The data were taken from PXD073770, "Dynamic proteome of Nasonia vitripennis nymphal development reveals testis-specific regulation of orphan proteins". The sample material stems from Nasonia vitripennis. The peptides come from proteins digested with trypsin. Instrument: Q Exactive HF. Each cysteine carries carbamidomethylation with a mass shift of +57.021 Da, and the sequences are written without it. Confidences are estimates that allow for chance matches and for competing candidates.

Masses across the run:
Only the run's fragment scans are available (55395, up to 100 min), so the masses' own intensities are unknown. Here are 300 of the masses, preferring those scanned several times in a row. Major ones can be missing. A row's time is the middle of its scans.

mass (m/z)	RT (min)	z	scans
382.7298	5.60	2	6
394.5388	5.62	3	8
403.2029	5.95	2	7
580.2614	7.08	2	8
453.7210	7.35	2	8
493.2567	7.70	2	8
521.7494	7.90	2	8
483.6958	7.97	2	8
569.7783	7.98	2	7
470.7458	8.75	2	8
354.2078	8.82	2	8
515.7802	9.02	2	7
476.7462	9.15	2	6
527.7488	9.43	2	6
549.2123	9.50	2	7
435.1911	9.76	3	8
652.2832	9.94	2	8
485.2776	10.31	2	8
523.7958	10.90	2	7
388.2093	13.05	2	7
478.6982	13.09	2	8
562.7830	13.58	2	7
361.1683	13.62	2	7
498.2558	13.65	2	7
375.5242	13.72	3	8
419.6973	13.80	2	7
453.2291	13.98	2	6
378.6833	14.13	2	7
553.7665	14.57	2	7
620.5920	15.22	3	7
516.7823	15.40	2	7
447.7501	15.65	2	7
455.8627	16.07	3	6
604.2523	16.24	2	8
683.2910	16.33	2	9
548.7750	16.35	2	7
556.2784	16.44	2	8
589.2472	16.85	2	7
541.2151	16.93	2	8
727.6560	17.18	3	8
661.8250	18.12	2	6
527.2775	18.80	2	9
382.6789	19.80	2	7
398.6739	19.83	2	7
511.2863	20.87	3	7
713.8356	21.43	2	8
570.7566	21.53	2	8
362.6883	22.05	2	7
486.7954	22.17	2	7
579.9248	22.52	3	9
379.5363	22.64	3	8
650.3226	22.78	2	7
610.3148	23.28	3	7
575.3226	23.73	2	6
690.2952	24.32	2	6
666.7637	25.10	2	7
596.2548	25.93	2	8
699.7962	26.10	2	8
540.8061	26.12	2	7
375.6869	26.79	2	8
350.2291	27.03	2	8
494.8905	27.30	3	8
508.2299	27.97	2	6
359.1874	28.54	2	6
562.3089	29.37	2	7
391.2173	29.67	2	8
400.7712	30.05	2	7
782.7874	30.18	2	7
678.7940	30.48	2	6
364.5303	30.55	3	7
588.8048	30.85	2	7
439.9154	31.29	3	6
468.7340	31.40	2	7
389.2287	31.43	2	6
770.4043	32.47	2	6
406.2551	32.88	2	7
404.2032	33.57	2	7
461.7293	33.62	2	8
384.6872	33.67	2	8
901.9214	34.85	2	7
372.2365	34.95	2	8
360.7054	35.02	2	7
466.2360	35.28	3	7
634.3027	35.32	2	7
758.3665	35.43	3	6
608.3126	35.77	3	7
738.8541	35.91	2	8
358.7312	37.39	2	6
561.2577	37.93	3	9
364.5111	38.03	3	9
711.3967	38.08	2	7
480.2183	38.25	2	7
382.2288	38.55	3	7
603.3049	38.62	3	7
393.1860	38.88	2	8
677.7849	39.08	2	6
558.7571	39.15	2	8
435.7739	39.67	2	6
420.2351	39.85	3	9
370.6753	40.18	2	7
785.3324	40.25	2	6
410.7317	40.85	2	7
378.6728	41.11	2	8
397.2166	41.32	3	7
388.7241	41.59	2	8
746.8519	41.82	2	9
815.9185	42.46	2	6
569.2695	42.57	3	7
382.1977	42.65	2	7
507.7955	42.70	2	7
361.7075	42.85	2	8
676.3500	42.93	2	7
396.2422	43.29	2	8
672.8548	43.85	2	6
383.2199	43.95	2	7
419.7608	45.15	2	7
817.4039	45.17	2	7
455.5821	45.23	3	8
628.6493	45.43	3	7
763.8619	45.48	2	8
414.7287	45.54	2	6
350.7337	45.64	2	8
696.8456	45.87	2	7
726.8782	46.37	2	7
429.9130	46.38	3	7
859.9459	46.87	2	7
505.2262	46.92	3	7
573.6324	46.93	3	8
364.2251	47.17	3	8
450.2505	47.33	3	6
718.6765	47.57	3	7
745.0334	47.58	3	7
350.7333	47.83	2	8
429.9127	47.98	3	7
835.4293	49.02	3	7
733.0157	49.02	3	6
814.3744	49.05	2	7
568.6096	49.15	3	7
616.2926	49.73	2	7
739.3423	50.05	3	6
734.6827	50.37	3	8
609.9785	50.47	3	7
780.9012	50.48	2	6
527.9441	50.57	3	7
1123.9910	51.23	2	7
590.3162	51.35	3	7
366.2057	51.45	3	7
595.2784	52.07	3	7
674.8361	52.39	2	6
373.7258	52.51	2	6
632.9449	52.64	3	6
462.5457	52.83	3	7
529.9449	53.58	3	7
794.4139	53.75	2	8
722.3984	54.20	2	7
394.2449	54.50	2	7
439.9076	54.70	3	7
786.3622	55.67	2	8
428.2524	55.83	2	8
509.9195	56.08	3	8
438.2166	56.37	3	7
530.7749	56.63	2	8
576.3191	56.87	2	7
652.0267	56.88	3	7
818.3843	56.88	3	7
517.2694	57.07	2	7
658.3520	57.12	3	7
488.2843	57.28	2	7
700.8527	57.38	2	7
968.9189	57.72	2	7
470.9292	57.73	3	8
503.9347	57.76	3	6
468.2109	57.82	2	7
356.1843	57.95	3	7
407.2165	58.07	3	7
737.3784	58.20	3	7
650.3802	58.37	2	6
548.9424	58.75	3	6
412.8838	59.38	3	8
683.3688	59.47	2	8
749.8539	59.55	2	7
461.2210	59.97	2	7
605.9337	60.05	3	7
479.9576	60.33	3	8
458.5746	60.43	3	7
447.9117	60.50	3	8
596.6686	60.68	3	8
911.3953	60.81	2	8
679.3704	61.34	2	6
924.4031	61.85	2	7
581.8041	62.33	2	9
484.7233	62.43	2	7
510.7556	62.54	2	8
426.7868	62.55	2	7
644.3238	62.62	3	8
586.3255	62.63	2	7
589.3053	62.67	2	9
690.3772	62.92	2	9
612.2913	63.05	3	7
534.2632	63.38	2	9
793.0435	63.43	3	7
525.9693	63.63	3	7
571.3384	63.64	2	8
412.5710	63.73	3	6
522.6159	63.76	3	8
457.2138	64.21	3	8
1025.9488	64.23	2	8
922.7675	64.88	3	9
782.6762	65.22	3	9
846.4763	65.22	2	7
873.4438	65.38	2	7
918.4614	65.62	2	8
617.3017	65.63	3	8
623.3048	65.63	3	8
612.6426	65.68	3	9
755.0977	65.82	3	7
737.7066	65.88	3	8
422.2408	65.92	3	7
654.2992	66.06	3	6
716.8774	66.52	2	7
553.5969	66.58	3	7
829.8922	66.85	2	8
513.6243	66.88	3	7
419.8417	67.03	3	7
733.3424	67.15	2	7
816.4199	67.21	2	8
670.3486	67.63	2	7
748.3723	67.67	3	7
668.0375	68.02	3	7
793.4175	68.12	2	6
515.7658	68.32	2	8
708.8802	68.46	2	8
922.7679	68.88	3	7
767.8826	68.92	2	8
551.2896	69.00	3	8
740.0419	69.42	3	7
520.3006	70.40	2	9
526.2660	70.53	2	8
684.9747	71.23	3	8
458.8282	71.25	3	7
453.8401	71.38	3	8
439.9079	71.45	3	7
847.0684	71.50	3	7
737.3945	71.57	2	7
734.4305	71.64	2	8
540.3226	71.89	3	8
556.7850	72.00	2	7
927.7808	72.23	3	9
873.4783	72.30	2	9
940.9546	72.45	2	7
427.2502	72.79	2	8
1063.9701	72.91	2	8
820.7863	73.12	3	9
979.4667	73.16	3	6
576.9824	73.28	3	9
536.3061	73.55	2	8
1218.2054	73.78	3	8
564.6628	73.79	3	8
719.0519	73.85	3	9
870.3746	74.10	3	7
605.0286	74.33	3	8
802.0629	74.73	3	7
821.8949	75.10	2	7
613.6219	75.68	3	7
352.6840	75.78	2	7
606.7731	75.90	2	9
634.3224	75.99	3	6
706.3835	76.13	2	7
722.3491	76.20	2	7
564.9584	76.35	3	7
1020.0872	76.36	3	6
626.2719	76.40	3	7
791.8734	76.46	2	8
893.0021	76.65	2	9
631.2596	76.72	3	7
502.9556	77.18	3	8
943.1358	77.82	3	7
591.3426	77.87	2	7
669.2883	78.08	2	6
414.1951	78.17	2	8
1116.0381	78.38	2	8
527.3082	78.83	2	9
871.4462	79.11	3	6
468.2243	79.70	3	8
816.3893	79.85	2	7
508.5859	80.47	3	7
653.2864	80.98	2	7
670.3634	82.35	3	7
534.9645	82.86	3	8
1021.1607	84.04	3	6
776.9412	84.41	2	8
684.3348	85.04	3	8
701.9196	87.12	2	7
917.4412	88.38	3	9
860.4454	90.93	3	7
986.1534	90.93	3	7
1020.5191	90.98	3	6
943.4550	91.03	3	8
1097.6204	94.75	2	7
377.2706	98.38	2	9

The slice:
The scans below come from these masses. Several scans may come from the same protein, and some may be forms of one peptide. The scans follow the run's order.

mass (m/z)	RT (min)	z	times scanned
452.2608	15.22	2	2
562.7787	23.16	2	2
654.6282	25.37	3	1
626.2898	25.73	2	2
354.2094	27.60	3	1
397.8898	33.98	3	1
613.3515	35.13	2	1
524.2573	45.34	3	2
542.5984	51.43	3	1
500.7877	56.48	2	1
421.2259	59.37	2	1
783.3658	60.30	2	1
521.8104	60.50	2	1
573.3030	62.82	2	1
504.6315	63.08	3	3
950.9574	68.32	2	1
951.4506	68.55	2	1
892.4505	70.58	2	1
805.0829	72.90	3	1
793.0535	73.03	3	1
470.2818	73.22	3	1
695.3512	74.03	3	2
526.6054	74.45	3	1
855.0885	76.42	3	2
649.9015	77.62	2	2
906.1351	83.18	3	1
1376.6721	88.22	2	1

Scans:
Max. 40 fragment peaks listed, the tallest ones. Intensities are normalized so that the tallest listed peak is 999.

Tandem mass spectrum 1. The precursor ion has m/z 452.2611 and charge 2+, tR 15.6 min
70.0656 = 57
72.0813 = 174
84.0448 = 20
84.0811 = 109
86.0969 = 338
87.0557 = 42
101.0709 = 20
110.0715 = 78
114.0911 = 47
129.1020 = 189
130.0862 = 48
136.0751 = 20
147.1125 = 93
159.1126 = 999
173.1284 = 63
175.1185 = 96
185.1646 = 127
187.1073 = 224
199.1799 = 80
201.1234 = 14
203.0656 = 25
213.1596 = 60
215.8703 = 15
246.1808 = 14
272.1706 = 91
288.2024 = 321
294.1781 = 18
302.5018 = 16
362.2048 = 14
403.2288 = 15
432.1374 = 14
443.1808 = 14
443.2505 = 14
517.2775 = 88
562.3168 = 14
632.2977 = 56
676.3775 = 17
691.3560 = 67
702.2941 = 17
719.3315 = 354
ID: IVETVQSK (prob. 99%)
Source protein: PIH1 domain-containing protein 1 (100122301, A0A7M7GAW4)
Peak assignments:
72.0813 → immonium V
84.0448 → immonium E-H2O
84.0811 → immonium K-NH3
86.0969 → immonium L/I
101.0709 → immonium Q
129.1020 → y1-H2O
130.0862 → y1-NH3
147.1125 → y1
185.1646 → a2
213.1596 → b2
362.2048 → y3
443.2505 → b4
562.3168 → y5
691.3560 → y6

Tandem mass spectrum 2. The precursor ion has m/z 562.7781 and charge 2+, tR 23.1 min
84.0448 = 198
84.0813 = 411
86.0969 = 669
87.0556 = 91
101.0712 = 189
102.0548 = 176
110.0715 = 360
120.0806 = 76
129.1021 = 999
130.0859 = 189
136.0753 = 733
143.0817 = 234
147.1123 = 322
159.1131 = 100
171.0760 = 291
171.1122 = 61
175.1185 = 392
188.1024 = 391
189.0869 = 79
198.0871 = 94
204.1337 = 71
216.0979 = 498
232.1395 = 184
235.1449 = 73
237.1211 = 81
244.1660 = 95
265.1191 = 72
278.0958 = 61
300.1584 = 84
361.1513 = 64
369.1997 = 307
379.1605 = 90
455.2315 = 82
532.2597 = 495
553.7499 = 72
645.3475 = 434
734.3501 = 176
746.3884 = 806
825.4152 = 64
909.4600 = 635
ID: NTYTLYHGR (prob. 99%)
Source protein: C-type lectin domain-containing protein (A0A7M7QLH5)
Peak assignments:
86.0969 → immonium L/I
87.0556 → a1
110.0715 → immonium H
136.0753 → immonium Y
175.1185 → y1
188.1024 → a2
198.0871 → b2-H2O
216.0979 → b2
232.1395 → y2
237.1211 → internal TY-CO
265.1191 → internal TY
361.1513 → b3-H2O
369.1997 → y3
379.1605 → b3
455.2315 → y7²⁺
532.2597 → y4
645.3475 → y5
746.3884 → y6
909.4600 → y7

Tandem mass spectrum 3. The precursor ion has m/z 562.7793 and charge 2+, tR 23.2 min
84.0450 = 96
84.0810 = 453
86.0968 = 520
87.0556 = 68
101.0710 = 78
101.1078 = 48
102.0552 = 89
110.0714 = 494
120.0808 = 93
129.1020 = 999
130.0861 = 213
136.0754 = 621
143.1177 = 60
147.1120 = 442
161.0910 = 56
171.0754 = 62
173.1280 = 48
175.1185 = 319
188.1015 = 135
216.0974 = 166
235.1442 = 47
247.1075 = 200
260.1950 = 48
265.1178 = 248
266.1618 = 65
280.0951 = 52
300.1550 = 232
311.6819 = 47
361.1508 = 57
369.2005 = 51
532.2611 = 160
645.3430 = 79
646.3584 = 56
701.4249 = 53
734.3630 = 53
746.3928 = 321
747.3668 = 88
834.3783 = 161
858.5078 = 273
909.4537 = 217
The same precursor as scan 2 and at about the same time. Shared peaks include that scan's b2, y1, y3, y4, y5, y6 and y7.
ID: NTYTLYHGR (prob. 99%)
Source protein: C-type lectin domain-containing protein (A0A7M7QLH5)
Peak assignments:
86.0968 → immonium L/I
87.0556 → a1
110.0714 → immonium H
136.0754 → immonium Y
175.1185 → y1
188.1015 → a2
216.0974 → b2
247.1075 → internal TY-H2O
265.1178 → internal TY
361.1508 → b3-H2O
369.2005 → y3
532.2611 → y4
645.3430 → y5
746.3928 → y6
909.4537 → y7

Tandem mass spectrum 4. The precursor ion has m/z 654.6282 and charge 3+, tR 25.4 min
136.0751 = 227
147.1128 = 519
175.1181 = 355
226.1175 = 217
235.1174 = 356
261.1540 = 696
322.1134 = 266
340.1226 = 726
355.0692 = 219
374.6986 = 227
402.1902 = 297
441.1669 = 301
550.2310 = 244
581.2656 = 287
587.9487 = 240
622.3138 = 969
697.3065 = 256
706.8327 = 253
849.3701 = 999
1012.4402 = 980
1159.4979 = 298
ID: SDHTKPHFYGLECENK (prob. 90%)
Source protein: C-type lectin domain-containing protein (A0A7M7QLH5)
Peak assignments:
136.0751 → immonium Y
147.1128 → y1
235.1174 → internal PH
261.1540 → y2
322.1134 → b3-H2O
340.1226 → b3
402.1902 → b7²⁺
441.1669 → b4
550.2310 → y4
697.3065 → y11²⁺
706.8327 → b12²⁺
849.3701 → y7
1012.4402 → y8
1159.4979 → y9

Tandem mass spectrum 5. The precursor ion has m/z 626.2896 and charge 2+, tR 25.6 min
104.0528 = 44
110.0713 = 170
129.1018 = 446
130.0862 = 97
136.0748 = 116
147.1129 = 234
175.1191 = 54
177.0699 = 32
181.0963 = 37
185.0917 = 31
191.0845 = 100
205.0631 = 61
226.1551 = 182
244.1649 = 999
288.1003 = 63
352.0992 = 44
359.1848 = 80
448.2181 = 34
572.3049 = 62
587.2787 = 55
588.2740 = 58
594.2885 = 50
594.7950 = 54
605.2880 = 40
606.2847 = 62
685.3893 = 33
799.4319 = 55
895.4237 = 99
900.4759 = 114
ID: M[+15.9949]GM[+15.9949]TNLNVDPK (prob. 99%)
Source protein: C-type lectin domain-containing protein (A0A7M7QLH5)
Peak assignments:
104.0528 → immonium M
129.1018 → y1-H2O
130.0862 → y1-NH3
147.1129 → y1
177.0699 → a2
205.0631 → b2
226.1551 → y2-H2O
244.1649 → y2
288.1003 → b3-CH4SO
352.0992 → b3
572.3049 → y5
594.2885 → prec-CH4SO²⁺
594.7950 → prec-CH4SO²⁺+i
685.3893 → y6
799.4319 → y7
900.4759 → y8

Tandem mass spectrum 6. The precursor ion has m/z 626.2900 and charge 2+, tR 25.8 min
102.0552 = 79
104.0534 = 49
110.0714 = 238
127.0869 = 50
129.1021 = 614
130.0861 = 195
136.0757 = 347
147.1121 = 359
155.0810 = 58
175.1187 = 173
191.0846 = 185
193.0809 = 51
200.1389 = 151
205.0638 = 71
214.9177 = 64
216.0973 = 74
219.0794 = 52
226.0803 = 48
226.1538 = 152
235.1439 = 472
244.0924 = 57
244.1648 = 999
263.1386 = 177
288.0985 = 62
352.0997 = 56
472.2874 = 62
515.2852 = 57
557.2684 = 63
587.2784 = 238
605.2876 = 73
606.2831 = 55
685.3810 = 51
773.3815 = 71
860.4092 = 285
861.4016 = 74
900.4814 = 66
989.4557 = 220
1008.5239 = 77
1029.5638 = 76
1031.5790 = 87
The same precursor as scan 5 and at about the same time. The peaks in common include scan 5's b2, b3, y1, y2, y6 and y8.
ID: M[+15.9949]GM[+15.9949]TNLNVDPK (prob. 99%)
Source protein: C-type lectin domain-containing protein (A0A7M7QLH5)
Peak assignments:
104.0534 → immonium M
129.1021 → y1-H2O
130.0861 → y1-NH3
147.1121 → y1
205.0638 → b2
226.1538 → y2-H2O
244.1648 → y2
288.0985 → b3-CH4SO
352.0997 → b3
685.3810 → y6
900.4814 → y8

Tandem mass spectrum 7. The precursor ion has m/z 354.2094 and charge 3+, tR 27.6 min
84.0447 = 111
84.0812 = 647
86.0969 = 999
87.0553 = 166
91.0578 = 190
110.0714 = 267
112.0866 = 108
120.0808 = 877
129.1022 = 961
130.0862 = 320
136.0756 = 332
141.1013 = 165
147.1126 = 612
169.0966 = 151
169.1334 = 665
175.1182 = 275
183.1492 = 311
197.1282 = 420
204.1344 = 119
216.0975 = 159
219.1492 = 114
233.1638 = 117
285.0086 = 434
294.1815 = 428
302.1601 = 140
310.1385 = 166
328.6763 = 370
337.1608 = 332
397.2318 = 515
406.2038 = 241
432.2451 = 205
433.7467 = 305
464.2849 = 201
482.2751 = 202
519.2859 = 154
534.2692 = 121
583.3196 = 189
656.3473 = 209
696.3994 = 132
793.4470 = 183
ID: APVPLGHEIK (prob. 95%)
Source protein: Uncharacterized protein (A0A7M7Q7Z4)
Peak assignments:
84.0447 → immonium E-H2O
84.0812 → immonium K-NH3
86.0969 → immonium L/I
110.0714 → immonium H
129.1022 → y1-H2O
130.0862 → y1-NH3
141.1013 → a2
147.1126 → y1
169.0966 → b2
294.1815 → internal PVP
397.2318 → y7²⁺
464.2849 → internal PVPLG
534.2692 → internal PLGHE
583.3196 → y5
696.3994 → y6
793.4470 → y7

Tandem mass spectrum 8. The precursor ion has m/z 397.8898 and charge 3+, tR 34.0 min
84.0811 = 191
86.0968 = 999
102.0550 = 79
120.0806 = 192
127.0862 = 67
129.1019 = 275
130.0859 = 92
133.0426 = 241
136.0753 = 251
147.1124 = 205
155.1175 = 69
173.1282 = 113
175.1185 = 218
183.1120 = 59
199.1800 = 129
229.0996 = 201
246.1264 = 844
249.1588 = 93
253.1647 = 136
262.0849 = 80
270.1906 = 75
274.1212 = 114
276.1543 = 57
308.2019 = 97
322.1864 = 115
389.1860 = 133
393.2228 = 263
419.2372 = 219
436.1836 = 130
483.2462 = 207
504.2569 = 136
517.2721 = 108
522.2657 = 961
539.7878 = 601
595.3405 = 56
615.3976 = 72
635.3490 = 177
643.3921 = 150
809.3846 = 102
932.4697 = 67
ID: LLRPYICEK (prob. 99%)
Source protein: C-type lectin domain-containing protein (A0A7M7QLH5)
Peak assignments:
84.0811 → immonium K-NH3
86.0968 → immonium L/I
102.0550 → immonium E
129.1019 → y1-H2O
130.0859 → y1-NH3
133.0426 → immonium C(cam)
136.0753 → immonium Y
147.1124 → y1
199.1800 → a2
276.1543 → y2
436.1836 → y3
483.2462 → y7²⁺
539.7878 → y8²⁺
615.3976 → a5
643.3921 → b5
809.3846 → y6

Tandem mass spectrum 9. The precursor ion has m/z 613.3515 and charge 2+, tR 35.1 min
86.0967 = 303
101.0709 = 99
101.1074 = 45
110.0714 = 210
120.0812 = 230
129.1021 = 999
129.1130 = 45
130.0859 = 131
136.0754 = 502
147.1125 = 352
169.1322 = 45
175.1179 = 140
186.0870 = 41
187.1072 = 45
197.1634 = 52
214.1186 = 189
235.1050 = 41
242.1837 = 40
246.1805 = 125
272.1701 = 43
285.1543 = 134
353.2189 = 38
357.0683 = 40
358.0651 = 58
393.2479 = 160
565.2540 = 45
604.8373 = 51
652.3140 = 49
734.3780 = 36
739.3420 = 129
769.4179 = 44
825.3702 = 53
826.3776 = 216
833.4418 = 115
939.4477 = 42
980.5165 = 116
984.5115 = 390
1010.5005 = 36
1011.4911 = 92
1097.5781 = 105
ID: KISQNYVFVK (prob. 99%)
Source protein: PIH1 domain-containing protein 1 (100122301, A0A7M7GAW4)
Peak assignments:
86.0967 → immonium L/I
101.0709 → immonium Q
101.1074 → a1
120.0812 → immonium F
129.1021 → y1-H2O
130.0859 → y1-NH3
136.0754 → immonium Y
147.1125 → y1
242.1837 → b2
246.1805 → y2
393.2479 → y3
604.8373 → prec-NH3²⁺
734.3780 → b6
769.4179 → y6
833.4418 → b7
980.5165 → b8
984.5115 → y8
1097.5781 → y9

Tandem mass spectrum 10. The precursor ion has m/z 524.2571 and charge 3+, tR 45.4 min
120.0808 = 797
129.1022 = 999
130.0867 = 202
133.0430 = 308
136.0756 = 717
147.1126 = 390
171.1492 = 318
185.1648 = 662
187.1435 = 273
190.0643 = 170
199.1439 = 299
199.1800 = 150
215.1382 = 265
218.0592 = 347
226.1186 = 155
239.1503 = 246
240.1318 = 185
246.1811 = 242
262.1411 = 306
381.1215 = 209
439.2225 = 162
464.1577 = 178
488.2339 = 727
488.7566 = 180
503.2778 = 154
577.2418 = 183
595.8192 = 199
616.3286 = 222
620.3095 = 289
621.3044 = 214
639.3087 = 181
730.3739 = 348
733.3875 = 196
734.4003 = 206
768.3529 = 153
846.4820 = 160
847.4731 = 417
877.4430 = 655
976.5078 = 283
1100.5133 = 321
ID: CGYTLVFNKPEDK (prob. 99%)
Source protein: Ubiquitin-ribosomal protein eS31 fusion protein (100115365, A0A7M7QT56)
Peak assignments:
120.0808 → immonium F
129.1022 → y1-H2O
130.0867 → y1-NH3
133.0430 → a1
136.0756 → immonium Y
147.1126 → y1
187.1435 → internal TL-CO
190.0643 → a2
215.1382 → internal TL
218.0592 → b2
262.1411 → y2
381.1215 → b3
439.2225 → y7²⁺
464.1577 → b4-H2O
488.2339 → y4
488.7566 → y8²⁺
577.2418 → b5-H2O
595.8192 → y10²⁺
616.3286 → y5
730.3739 → y6
877.4430 → y7
976.5078 → y8

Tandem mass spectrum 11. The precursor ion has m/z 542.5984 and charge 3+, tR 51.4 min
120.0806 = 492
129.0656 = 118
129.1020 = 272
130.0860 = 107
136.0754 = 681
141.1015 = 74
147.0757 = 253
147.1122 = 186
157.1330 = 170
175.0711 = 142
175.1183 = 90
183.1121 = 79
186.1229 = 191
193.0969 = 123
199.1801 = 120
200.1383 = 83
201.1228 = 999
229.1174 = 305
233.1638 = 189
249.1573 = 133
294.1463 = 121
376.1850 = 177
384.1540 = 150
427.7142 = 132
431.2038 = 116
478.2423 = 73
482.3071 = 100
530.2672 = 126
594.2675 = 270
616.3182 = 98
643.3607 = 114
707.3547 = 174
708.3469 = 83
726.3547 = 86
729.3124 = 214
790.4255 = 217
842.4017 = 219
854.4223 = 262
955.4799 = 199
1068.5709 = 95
ID: SSGYYLLLSHENDK (prob. 99%)
Source protein: C-type lectin domain-containing protein (A0A7M7QLH5)
Peak assignments:
129.1020 → y1-H2O
130.0860 → y1-NH3
136.0754 → immonium Y
147.0757 → a2
147.1122 → y1
175.0711 → b2
376.1850 → y3
384.1540 → internal GYY
478.2423 → y8²⁺
616.3182 → y10²⁺
726.3547 → y12²⁺
729.3124 → y6
842.4017 → y7
955.4799 → y8
1068.5709 → y9
Another precursor seems to contribute: DIFIYHM[+15.9949]K, charge 2, m/z 541.77; its peaks: b2 229.1174, y2 294.1463, y3 431.2038, y4 594.2675, y5 707.3547, y6 854.4223

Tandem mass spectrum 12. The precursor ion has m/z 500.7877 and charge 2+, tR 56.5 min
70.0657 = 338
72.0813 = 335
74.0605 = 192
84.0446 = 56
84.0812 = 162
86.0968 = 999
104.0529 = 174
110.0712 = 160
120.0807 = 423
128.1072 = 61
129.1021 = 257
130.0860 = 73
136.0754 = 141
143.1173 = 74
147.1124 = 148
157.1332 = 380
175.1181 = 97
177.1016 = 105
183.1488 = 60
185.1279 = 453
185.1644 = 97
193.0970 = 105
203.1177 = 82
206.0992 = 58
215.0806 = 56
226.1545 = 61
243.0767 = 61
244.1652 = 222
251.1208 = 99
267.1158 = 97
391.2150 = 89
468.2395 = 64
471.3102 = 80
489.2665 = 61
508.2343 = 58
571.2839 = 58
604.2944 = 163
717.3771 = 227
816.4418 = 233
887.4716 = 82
ID: LAVLDNLDK (prob. 99%)
Source protein: C-type lectin domain-containing protein (A0A7M7QLH5)
Peak assignments:
72.0813 → immonium V
84.0812 → immonium K-NH3
86.0968 → immonium L/I
129.1021 → y1-H2O
130.0860 → y1-NH3
147.1124 → y1
157.1332 → a2
185.1279 → b2
489.2665 → y4
604.2944 → y5
717.3771 → y6
816.4418 → y7
887.4716 → y8

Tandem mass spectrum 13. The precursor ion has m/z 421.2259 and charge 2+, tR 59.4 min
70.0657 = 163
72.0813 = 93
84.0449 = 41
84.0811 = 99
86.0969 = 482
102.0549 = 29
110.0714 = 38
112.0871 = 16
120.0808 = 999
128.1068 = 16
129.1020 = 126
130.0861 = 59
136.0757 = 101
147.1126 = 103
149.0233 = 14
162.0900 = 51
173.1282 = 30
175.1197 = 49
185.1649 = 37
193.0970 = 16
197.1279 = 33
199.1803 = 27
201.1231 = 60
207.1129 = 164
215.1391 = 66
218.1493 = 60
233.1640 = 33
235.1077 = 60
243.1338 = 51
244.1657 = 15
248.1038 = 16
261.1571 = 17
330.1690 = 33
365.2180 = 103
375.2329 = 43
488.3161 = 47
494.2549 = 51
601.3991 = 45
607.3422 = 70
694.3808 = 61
ID: FSLEFAK (prob. 99%)
Source protein: C-type lectin domain-containing protein (A0A7M7QLH5)
Peak assignments:
84.0449 → immonium E-H2O
84.0811 → immonium K-NH3
86.0969 → immonium L/I
102.0549 → immonium E
120.0808 → immonium F
129.1020 → y1-H2O
130.0861 → y1-NH3
147.1126 → y1
201.1231 → y2-NH3
207.1129 → a2
215.1391 → internal LE-CO
218.1493 → y2
235.1077 → b2
243.1338 → internal LE
365.2180 → y3
494.2549 → y4
607.3422 → y5
694.3808 → y6

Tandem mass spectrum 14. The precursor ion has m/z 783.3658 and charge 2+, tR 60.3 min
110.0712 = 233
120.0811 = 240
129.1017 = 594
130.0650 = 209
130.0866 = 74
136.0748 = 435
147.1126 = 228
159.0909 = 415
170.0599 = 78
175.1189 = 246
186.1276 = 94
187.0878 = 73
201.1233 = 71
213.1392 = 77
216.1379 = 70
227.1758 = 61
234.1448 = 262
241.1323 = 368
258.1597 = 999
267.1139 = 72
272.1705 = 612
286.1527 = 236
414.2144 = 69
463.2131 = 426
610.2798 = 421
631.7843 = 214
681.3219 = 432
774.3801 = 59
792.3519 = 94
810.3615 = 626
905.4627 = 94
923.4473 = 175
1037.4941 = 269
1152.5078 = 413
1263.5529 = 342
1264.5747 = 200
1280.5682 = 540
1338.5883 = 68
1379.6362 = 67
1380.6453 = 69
ID: WVQDNIEAFGGDSK (prob. 99%)
Source protein: Carboxylic ester hydrolase (100120396, A0A7M7Q1B4)
Peak assignments:
120.0811 → immonium F
129.1017 → y1-H2O
130.0866 → y1-NH3
147.1126 → y1
159.0909 → immonium W
216.1379 → y2-H2O
234.1448 → y2
258.1597 → a2
286.1527 → b2
414.2144 → b3
463.2131 → y5
610.2798 → y6
631.7843 → y12-H2O²⁺
681.3219 → y7
792.3519 → y8-H2O
810.3615 → y8
923.4473 → y9
1037.4941 → y10
1152.5078 → y11
1263.5529 → y12-NH3
1280.5682 → y12
1379.6362 → y13
1380.6453 → y13+i

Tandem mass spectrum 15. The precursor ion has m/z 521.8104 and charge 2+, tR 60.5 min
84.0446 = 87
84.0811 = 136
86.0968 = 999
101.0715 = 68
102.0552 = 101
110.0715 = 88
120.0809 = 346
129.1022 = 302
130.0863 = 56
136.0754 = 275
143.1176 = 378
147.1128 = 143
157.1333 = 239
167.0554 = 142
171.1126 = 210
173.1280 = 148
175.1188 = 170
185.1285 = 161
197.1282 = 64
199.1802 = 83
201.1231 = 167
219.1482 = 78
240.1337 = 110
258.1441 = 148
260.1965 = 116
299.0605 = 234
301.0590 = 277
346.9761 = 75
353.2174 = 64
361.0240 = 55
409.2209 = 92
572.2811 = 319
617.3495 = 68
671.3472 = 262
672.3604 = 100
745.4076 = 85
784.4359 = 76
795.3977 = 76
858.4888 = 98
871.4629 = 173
ID: ALIQEIDIK (prob. 99%)
Source protein: PIH1 domain-containing protein 1 (100122301, A0A7M7GAW4)
Peak assignments:
84.0446 → immonium E-H2O
84.0811 → immonium K-NH3
86.0968 → immonium L/I
101.0715 → immonium Q
102.0552 → immonium E
129.1022 → y1-H2O
130.0863 → y1-NH3
147.1128 → y1
157.1333 → a2
185.1285 → b2
260.1965 → y2
617.3495 → y5
745.4076 → y6
858.4888 → y7
Another precursor seems to contribute: GLSLVYAYR, charge 2, m/z 521.29; its peaks: b2 171.1126, y1 175.1188, b3 258.1441, y3 409.2209, y4 572.2811, y5 671.3472, y6 784.4359, y7 871.4629

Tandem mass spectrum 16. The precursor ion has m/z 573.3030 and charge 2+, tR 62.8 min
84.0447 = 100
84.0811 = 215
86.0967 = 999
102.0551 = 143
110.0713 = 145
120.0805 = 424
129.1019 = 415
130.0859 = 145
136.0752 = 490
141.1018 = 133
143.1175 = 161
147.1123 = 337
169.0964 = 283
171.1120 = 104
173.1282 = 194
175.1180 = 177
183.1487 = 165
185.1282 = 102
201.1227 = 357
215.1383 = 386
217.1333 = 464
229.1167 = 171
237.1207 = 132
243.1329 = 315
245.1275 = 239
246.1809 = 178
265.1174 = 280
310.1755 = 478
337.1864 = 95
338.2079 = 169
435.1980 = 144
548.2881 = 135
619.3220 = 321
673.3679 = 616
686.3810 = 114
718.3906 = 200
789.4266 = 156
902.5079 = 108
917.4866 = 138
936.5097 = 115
ID: VEPFPGVCIK (prob. 90%)
Source protein: PIH1 domain-containing protein 1 (100122301, A0A7M7GAW4)
Peak assignments:
84.0447 → immonium E-H2O
84.0811 → immonium K-NH3
86.0967 → immonium L/I
102.0551 → immonium E
120.0805 → immonium F
129.1019 → y1-H2O
130.0859 → y1-NH3
147.1123 → y1
201.1227 → a2
229.1167 → b2
337.1864 → y6²⁺
673.3679 → y6
917.4866 → y8

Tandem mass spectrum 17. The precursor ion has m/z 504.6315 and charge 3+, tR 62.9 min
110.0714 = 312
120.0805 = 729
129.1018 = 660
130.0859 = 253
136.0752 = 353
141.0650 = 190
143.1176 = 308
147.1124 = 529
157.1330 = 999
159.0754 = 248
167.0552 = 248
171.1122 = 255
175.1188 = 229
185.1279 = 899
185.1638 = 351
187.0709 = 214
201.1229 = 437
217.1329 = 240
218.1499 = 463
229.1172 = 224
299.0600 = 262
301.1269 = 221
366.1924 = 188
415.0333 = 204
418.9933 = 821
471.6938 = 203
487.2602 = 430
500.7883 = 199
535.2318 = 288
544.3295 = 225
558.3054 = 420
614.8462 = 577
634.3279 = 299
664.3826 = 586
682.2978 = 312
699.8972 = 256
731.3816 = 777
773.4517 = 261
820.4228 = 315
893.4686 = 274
ID: LAVLDNLDKAAAVAK (prob. 99%)
Source protein: C-type lectin domain-containing protein (A0A7M7QLH5)
Peak assignments:
129.1018 → y1-H2O
130.0859 → y1-NH3
147.1124 → y1
157.1330 → a2
185.1279 → b2
201.1229 → y2-NH3
218.1499 → y2
500.7883 → y10²⁺
558.3054 → y11²⁺
614.8462 → y12²⁺
664.3826 → y13²⁺
699.8972 → y14²⁺
773.4517 → y8
Another precursor seems to contribute: HYYAFVPFSAGPR, charge 3, m/z 504.59; its peaks: y1 175.1188, b2 301.1269, y5 487.2602, b4 535.2318, y6 634.3279, b5 682.2978, y7 731.3816

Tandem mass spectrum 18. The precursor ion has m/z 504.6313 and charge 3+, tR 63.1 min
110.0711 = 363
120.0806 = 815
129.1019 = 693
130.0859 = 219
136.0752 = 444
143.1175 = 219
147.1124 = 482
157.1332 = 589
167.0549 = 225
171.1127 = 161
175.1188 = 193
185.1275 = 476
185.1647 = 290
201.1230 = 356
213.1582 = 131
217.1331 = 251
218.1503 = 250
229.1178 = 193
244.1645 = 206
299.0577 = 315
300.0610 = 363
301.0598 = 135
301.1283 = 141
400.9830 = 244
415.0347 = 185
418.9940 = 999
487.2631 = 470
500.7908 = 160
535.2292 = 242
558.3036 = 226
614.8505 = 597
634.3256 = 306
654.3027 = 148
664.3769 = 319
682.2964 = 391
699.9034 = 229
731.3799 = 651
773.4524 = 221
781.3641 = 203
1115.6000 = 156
Same precursor as scan 17 and at about the same time. Recurring here: scan 17's y1, y2, y8, y10²⁺, y11²⁺, y12²⁺, y13²⁺ and y14²⁺.
ID: LAVLDNLDKAAAVAK (prob. 99%)
Source protein: C-type lectin domain-containing protein (A0A7M7QLH5)
Peak assignments:
129.1019 → y1-H2O
130.0859 → y1-NH3
147.1124 → y1
157.1332 → a2
185.1275 → b2
201.1230 → y2-NH3
218.1503 → y2
500.7908 → y10²⁺
558.3036 → y11²⁺
614.8505 → y12²⁺
664.3769 → y13²⁺
699.9034 → y14²⁺
773.4524 → y8
1115.6000 → y11
Another precursor seems to contribute: HYYAFVPFSAGPR, charge 3, m/z 504.59; its peaks: y1 175.1188, b2 301.1283, y5 487.2631, b4 535.2292, y6 634.3256, b5 682.2964, y7 731.3799, b6 781.3641

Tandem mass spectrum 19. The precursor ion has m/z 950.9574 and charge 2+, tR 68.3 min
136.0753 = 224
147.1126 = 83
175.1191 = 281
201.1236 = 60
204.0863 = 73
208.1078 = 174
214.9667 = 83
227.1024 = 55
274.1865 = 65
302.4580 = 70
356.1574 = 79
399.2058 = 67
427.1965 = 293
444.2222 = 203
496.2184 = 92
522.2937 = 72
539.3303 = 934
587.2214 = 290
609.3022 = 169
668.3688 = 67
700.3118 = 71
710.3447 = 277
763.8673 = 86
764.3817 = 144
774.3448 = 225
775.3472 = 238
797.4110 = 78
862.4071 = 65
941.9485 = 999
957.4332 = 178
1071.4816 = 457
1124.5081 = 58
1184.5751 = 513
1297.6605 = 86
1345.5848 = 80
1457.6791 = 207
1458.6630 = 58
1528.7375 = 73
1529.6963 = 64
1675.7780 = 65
ID: QPFACIINCEEPPAVR (prob. 99%)
Source protein: C-type lectin domain-containing protein (A0A7M7QLH5)
Peak assignments:
175.1191 → y1
208.1078 → b2-H2O
227.1024 → internal EP
274.1865 → y2
356.1574 → b3-NH3
427.1965 → b4-NH3
444.2222 → b4
522.2937 → y5-NH3
539.3303 → y5
587.2214 → b5-NH3
668.3688 → y6
700.3118 → b6-NH3
797.4110 → y7
941.9485 → prec-H2O²⁺
957.4332 → y8
1071.4816 → y9
1184.5751 → y10
1297.6605 → y11
1457.6791 → y12
1528.7375 → y13
1675.7780 → y14

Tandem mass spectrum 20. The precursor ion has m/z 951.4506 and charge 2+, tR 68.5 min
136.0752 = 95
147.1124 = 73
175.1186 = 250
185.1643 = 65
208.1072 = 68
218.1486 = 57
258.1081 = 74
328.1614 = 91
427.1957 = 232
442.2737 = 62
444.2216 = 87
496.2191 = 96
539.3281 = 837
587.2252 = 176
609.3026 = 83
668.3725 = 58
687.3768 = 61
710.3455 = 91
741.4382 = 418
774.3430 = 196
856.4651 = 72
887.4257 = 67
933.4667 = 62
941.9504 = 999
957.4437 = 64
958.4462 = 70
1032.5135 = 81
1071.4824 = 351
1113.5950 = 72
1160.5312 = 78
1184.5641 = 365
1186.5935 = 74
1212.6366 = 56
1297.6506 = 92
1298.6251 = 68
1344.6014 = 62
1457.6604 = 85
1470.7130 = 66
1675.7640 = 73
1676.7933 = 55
ID: QPFACIINCEEPPAVR selected as M+1 (prob. 90%)
Source protein: C-type lectin domain-containing protein (A0A7M7QLH5)
Peak assignments:
175.1186 → y1
208.1072 → b2-H2O
427.1957 → b4-NH3
442.2737 → y4
444.2216 → b4
539.3281 → y5
587.2252 → b5-NH3
668.3725 → y6
941.9504 → prec-H2O²⁺
957.4437 → y8
958.4462 → y8+i
1071.4824 → y9
1184.5641 → y10
1297.6506 → y11
1457.6604 → y12
1675.7640 → y14

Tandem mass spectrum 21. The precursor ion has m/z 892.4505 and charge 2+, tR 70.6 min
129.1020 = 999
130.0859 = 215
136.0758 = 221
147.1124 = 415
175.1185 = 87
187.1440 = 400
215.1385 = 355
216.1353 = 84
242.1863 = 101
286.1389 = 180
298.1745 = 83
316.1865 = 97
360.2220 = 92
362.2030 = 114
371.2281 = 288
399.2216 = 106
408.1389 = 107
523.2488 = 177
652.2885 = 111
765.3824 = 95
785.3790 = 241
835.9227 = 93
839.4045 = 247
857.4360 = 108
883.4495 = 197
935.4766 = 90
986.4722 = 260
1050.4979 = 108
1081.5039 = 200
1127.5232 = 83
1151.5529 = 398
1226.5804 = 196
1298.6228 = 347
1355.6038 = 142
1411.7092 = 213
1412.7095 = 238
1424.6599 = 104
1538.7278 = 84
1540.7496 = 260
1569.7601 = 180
ID: TITLEVEASDTIENVK with a sodium ion in place of a proton (+21.982 Da) (unlocalised) (prob. 90%)
Source protein: Ubiquitin-ribosomal protein eS31 fusion protein (100115365, A0A7M7QT56)
Peak assignments:
129.1020 → y1-H2O
130.0859 → y1-NH3
147.1124 → y1
187.1440 → a2
215.1385 → b2
298.1745 → b3-H2O
316.1865 → b3
360.2220 → y3
785.3790 → y14²⁺
883.4495 → prec-H2O²⁺
1081.5039 → b10
1127.5232 → y10
1226.5804 → y11
1355.6038 → y12
1424.6599 → b13
1538.7278 → b14
1569.7601 → y14

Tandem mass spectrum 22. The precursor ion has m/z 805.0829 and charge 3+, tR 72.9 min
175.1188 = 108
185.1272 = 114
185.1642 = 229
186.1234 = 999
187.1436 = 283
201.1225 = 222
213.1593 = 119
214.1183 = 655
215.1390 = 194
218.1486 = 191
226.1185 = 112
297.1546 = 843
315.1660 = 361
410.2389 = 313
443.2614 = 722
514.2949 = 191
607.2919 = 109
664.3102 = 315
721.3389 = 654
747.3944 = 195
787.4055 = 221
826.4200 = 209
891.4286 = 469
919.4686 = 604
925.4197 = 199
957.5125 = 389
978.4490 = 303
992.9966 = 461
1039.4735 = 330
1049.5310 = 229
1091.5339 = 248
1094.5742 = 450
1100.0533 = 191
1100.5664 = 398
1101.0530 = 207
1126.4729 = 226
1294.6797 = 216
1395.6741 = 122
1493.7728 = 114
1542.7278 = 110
ID: NVTLFGESAGAASIHGLCIAPQAK selected as M+1 (prob. 99%)
Source protein: Carboxylic ester hydrolase (100120396, A0A7M7Q1B4)
Peak assignments:
185.1272 → internal IA
186.1234 → a2
187.1436 → internal TL-CO
201.1225 → y2-NH3
214.1183 → b2
215.1390 → internal TL
218.1486 → y2
226.1185 → internal PQ
297.1546 → b3-H2O
315.1660 → b3
410.2389 → b4-H2O
443.2614 → y4
514.2949 → y5
747.3944 → y15²⁺
787.4055 → y7
826.4200 → y17²⁺
919.4686 → b9
957.5125 → y9
992.9966 → y20²⁺
1049.5310 → y21²⁺
1091.5339 → y22-NH3²⁺
1094.5742 → y10
1100.0533 → y22²⁺
1294.6797 → y12
1493.7728 → y15

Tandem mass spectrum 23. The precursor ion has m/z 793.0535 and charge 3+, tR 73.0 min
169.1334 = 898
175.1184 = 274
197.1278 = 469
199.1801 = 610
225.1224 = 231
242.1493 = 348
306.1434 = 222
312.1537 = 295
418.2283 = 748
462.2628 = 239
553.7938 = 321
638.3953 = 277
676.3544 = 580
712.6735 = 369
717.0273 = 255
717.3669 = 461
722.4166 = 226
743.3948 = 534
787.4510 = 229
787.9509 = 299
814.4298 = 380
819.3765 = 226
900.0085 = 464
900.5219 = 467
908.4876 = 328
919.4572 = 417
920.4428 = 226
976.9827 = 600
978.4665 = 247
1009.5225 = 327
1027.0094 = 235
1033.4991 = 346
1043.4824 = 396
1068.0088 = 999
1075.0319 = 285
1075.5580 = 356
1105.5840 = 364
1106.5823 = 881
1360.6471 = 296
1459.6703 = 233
ID: no confident match

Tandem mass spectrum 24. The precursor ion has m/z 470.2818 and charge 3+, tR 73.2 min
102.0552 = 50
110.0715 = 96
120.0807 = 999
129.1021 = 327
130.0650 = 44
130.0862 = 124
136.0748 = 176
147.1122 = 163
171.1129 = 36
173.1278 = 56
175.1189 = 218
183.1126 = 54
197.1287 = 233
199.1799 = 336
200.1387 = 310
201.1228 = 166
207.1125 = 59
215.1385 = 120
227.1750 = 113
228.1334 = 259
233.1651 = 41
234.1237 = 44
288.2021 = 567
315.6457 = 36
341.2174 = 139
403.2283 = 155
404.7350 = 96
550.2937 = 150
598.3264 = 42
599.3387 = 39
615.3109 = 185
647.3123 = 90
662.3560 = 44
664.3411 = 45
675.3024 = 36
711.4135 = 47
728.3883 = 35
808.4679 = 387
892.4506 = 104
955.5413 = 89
ID: LLNIFPLSNHLK (prob. 99%)
Source protein: C-type lectin domain-containing protein (A0A7M7QLH5)
Peak assignments:
110.0715 → immonium H
120.0807 → immonium F
129.1021 → y1-H2O
130.0862 → y1-NH3
147.1122 → y1
173.1278 → internal LS-CO
183.1126 → internal LS-H2O
199.1799 → a2
200.1387 → internal LN-CO
201.1228 → internal LS
227.1750 → b2
228.1334 → internal LN
341.2174 → b3
404.7350 → y7²⁺
598.3264 → y5
662.3560 → internal PLSNHL
711.4135 → y6
808.4679 → y7
955.5413 → y8
Another precursor seems to contribute: ELFKDINFDLR, charge 3, m/z 470.59; its peaks: y1 175.1189, y2 288.2021, y3 403.2283, y4 550.2937, y5 664.3411, y7 892.4506

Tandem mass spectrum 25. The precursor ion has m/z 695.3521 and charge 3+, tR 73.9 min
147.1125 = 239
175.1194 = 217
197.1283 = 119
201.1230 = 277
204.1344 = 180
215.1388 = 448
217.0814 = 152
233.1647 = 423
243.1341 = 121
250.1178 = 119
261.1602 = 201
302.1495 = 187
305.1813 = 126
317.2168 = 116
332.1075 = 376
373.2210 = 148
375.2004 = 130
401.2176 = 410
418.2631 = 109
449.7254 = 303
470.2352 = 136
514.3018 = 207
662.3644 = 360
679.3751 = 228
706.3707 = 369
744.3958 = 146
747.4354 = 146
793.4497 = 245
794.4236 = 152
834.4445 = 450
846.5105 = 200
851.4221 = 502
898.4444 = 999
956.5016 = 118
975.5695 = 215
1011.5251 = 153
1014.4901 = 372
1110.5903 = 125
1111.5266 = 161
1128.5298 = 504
ID: ELSEDVPGFVIPM[+15.9949]AIGHEK (prob. 90%)
Source protein: PIH1 domain-containing protein 1 (100122301, A0A7M7GAW4)
Peak assignments:
147.1125 → y1
215.1388 → a2
243.1341 → b2
302.1495 → internal PGF
332.1075 → internal SED
401.2176 → internal VPGF
449.7254 → y8²⁺
470.2352 → y4
514.3018 → internal PGFVI
706.3707 → y13²⁺
834.4445 → y8-CH4SO
898.4444 → y8
1011.5251 → y9
1110.5903 → y10

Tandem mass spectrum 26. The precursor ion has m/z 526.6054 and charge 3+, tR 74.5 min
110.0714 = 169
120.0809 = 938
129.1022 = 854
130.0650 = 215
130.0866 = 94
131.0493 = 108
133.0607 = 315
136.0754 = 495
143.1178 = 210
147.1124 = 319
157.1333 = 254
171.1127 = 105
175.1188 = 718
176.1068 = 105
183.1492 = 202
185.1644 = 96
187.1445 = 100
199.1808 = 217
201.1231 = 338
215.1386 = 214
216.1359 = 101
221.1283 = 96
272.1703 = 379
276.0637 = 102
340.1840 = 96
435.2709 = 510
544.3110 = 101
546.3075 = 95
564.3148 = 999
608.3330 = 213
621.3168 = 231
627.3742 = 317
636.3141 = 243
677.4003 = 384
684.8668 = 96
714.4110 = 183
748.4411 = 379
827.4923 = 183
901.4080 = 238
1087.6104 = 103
ID: DCSKPLEAIEFLR (prob. 99%)
Source protein: Carboxylic ester hydrolase (100120396, A0A7M7Q1B4)
Peak assignments:
120.0809 → immonium F
175.1188 → y1
216.1359 → internal SK
276.0637 → b2
340.1840 → internal PLE
435.2709 → y3
544.3110 → y9²⁺
546.3075 → y4-H2O
564.3148 → y4
677.4003 → y5
748.4411 → y6
901.4080 → b8
1087.6104 → y9

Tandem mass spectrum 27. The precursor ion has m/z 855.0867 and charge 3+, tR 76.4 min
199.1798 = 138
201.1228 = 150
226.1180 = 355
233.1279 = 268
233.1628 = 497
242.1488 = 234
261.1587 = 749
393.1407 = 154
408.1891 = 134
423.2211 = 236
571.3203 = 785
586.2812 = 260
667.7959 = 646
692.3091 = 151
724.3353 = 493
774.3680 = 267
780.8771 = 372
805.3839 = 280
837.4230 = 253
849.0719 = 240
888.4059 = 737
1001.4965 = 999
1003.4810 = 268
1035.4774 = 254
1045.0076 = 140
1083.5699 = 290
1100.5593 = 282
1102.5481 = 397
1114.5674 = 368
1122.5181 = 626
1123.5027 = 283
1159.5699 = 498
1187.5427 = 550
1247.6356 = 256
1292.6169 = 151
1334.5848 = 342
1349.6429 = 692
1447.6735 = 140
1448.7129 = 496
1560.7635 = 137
ID: DKDDVERPTYDILINTSYFEK selected as M+2 (prob. 90%)
Source protein: PIH1 domain-containing protein 1 (100122301, A0A7M7GAW4)
Peak assignments:
226.1180 → b2-H2O
423.2211 → y3
586.2812 → y4
667.7959 → b11²⁺
724.3353 → b12²⁺
774.3680 → y6
780.8771 → b13²⁺
837.4230 → b14²⁺
888.4059 → y7
1001.4965 → y8
1114.5674 → y9
1159.5699 → y19²⁺
1334.5848 → b11
1447.6735 → b12
1560.7635 → b13

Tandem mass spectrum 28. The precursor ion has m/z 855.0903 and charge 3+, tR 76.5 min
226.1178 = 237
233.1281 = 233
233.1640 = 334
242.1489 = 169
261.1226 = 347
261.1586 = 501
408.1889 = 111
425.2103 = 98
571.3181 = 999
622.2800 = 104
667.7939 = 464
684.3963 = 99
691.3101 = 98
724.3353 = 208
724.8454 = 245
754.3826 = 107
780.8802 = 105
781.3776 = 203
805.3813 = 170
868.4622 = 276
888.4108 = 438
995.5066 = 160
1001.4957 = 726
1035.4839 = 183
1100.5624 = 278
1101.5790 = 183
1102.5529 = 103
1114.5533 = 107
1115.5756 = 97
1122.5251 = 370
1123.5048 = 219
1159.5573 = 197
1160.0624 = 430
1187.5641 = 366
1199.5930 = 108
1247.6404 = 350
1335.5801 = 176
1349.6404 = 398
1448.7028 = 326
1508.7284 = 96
ID: DKDDVERPTYDILINTSYFEK selected as M+2 (prob. 90%)
Source protein: PIH1 domain-containing protein 1 (100122301, A0A7M7GAW4)
Peak assignments:
226.1178 → b2-H2O
667.7939 → b11²⁺
724.3353 → b12²⁺
780.8802 → b13²⁺
781.3776 → b13²⁺+i
888.4108 → y7
1001.4957 → y8
1159.5573 → y19²⁺
1160.0624 → y19²⁺+i

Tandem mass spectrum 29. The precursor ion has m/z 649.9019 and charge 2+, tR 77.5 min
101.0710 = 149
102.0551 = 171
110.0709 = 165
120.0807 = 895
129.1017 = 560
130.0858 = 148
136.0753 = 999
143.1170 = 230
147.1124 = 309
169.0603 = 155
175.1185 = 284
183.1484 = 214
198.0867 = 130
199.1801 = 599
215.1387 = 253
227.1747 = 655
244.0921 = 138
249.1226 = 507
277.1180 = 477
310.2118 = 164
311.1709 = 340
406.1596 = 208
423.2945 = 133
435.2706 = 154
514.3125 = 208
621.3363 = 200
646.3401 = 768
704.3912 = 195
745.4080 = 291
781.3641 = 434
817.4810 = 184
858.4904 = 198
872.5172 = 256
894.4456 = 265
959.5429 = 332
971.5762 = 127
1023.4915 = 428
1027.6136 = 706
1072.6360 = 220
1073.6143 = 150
ID: LLLTLVPTSDVK (prob. 99%)
Source protein: Carboxylic ester hydrolase (100120396, A0A7M7Q1B4)
Peak assignments:
129.1017 → y1-H2O
130.0858 → y1-NH3
147.1124 → y1
199.1801 → a2
227.1747 → b2
310.2118 → internal LVP
423.2945 → b4-H2O
646.3401 → y6
745.4080 → y7
858.4904 → y8
959.5429 → y9
1072.6360 → y10

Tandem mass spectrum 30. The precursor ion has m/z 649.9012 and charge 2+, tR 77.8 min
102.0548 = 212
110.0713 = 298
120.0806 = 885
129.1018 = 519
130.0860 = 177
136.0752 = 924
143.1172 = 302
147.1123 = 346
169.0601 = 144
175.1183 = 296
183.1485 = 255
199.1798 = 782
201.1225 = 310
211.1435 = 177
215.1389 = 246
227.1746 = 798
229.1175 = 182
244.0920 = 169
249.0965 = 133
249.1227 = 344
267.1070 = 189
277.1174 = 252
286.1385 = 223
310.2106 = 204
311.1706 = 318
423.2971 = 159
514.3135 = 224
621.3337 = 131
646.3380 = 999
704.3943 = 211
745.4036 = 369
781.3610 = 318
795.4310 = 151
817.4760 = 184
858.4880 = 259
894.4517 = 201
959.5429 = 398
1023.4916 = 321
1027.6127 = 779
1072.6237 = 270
The same precursor as scan 29 and at about the same time. Recurring here: that scan's b2, y1, y6, y7, y8, y9 and y10.
ID: LLLTLVPTSDVK (prob. 99%)
Source protein: Carboxylic ester hydrolase (100120396, A0A7M7Q1B4)
Peak assignments:
129.1018 → y1-H2O
130.0860 → y1-NH3
147.1123 → y1
199.1798 → a2
227.1746 → b2
286.1385 → internal PTS
310.2106 → internal LVP
423.2971 → b4-H2O
646.3380 → y6
745.4036 → y7
858.4880 → y8
959.5429 → y9
1072.6237 → y10

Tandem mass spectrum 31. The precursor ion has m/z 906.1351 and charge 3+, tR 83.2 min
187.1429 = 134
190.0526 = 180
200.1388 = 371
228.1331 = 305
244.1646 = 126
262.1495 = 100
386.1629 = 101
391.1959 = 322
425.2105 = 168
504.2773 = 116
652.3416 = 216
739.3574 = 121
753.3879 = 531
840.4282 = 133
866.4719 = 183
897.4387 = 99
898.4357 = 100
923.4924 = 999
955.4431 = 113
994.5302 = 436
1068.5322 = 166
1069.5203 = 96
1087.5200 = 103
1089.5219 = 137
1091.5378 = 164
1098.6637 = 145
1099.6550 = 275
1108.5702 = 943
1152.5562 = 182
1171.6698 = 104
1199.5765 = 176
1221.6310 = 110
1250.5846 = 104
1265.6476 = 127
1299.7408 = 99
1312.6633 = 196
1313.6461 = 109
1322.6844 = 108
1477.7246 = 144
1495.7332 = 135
ID: NLYLFKEDELETINAGLTNIYSR (prob. 99%)
Source protein: C-type lectin domain-containing protein (A0A7M7QLH5)
Peak assignments:
200.1388 → a2
228.1331 → b2
262.1495 → y2
391.1959 → b3
425.2105 → y3
504.2773 → b4
652.3416 → y5
739.3574 → b12-H2O²⁺
753.3879 → y6
866.4719 → y7
897.4387 → b15²⁺
923.4924 → y8
994.5302 → y9
1091.5378 → y10-NH3
1108.5702 → y10
1152.5562 → b9
1265.6476 → b10
1322.6844 → y12
1477.7246 → b12-H2O
1495.7332 → b12

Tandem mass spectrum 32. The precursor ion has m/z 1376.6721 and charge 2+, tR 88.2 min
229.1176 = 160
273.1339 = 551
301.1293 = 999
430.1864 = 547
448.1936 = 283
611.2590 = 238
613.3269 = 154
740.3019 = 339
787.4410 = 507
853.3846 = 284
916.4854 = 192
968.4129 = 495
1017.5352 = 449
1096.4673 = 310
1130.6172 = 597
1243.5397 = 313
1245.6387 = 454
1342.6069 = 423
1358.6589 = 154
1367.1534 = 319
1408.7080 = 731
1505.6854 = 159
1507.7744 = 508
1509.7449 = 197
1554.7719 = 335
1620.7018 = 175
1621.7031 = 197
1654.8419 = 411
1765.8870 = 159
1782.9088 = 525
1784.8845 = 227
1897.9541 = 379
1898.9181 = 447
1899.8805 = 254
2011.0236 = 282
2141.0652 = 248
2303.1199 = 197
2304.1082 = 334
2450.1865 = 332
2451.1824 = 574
ID: unknown

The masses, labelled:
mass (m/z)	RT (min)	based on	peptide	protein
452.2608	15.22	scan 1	IVETVQSK	PIH1 domain-containing protein 1 (A0A7M7GAW4)
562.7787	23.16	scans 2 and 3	NTYTLYHGR	C-type lectin domain-containing protein (A0A7M7QLH5)
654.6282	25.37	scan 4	SDHTKPHFYGLECENK	C-type lectin domain-containing protein (A0A7M7QLH5)
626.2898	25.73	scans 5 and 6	M[+15.9949]GM[+15.9949]TNLNVDPK	C-type lectin domain-containing protein (A0A7M7QLH5)
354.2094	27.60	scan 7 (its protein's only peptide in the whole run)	APVPLGHEIK	Uncharacterized protein (A0A7M7Q7Z4) (rests on one peptide)
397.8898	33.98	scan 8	LLRPYICEK	C-type lectin domain-containing protein (A0A7M7QLH5)
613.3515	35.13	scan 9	KISQNYVFVK	PIH1 domain-containing protein 1 (A0A7M7GAW4)
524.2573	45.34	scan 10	CGYTLVFNKPEDK	Ubiquitin-ribosomal protein eS31 fusion protein (A0A7M7QT56)
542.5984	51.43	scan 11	SSGYYLLLSHENDK	C-type lectin domain-containing protein (A0A7M7QLH5)
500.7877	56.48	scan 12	LAVLDNLDK	C-type lectin domain-containing protein (A0A7M7QLH5)
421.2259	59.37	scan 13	FSLEFAK	C-type lectin domain-containing protein (A0A7M7QLH5)
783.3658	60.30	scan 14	WVQDNIEAFGGDSK	Carboxylic ester hydrolase (A0A7M7Q1B4)
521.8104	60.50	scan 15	ALIQEIDIK	PIH1 domain-containing protein 1 (A0A7M7GAW4)
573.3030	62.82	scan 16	VEPFPGVCIK	PIH1 domain-containing protein 1 (A0A7M7GAW4)
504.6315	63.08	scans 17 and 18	LAVLDNLDKAAAVAK	C-type lectin domain-containing protein (A0A7M7QLH5)
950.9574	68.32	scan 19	QPFACIINCEEPPAVR	C-type lectin domain-containing protein (A0A7M7QLH5)
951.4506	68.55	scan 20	QPFACIINCEEPPAVR selected as M+1	C-type lectin domain-containing protein (A0A7M7QLH5)
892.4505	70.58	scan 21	TITLEVEASDTIENVK with a sodium ion in place of a proton (+21.982 Da); the site is not settled	Ubiquitin-ribosomal protein eS31 fusion protein (A0A7M7QT56)
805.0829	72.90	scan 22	NVTLFGESAGAASIHGLCIAPQAK selected as M+1	Carboxylic ester hydrolase (A0A7M7Q1B4)
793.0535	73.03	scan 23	unknown	-
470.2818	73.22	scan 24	LLNIFPLSNHLK	C-type lectin domain-containing protein (A0A7M7QLH5)
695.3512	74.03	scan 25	ELSEDVPGFVIPM[+15.9949]AIGHEK	PIH1 domain-containing protein 1 (A0A7M7GAW4)
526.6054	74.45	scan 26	DCSKPLEAIEFLR	Carboxylic ester hydrolase (A0A7M7Q1B4)
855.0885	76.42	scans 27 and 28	DKDDVERPTYDILINTSYFEK selected as M+2	PIH1 domain-containing protein 1 (A0A7M7GAW4)
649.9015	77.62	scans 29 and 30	LLLTLVPTSDVK	Carboxylic ester hydrolase (A0A7M7Q1B4)
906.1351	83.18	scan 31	NLYLFKEDELETINAGLTNIYSR	C-type lectin domain-containing protein (A0A7M7QLH5)
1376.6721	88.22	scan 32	unknown	-

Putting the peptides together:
- Scans 1, 9, 15, 16, 25, 27 and 28: 6 peptides of PIH1 domain-containing protein 1 (100122301, A0A7M7GAW4). These scans cover residues 45-54, 87-105, 109-129, 191-199, 210-217 and 233-242 of its 316 residues.
- Scans 2, 3, 4, 5, 6, 8, 11, 12, 13, 17, 18, 19, 20, 24 and 31: 11 peptides of C-type lectin domain-containing protein (A0A7M7QLH5). These scans cover residues 61-75, 156-164, 184-192, 433-464, 536-549, 553-559, 561-583 and 686-708 of its 836 residues.
- Scans 10 and 21: 2 peptides of Ubiquitin-ribosomal protein eS31 fusion protein (100115365, A0A7M7QT56). These scans cover residues 12-27 and 144-156 of its 156 residues.
- Scans 14, 22, 26, 29 and 30: 4 peptides of Carboxylic ester hydrolase (100120396, A0A7M7Q1B4). These scans cover residues 197-234, 271-283 and 305-316 of its 551 residues.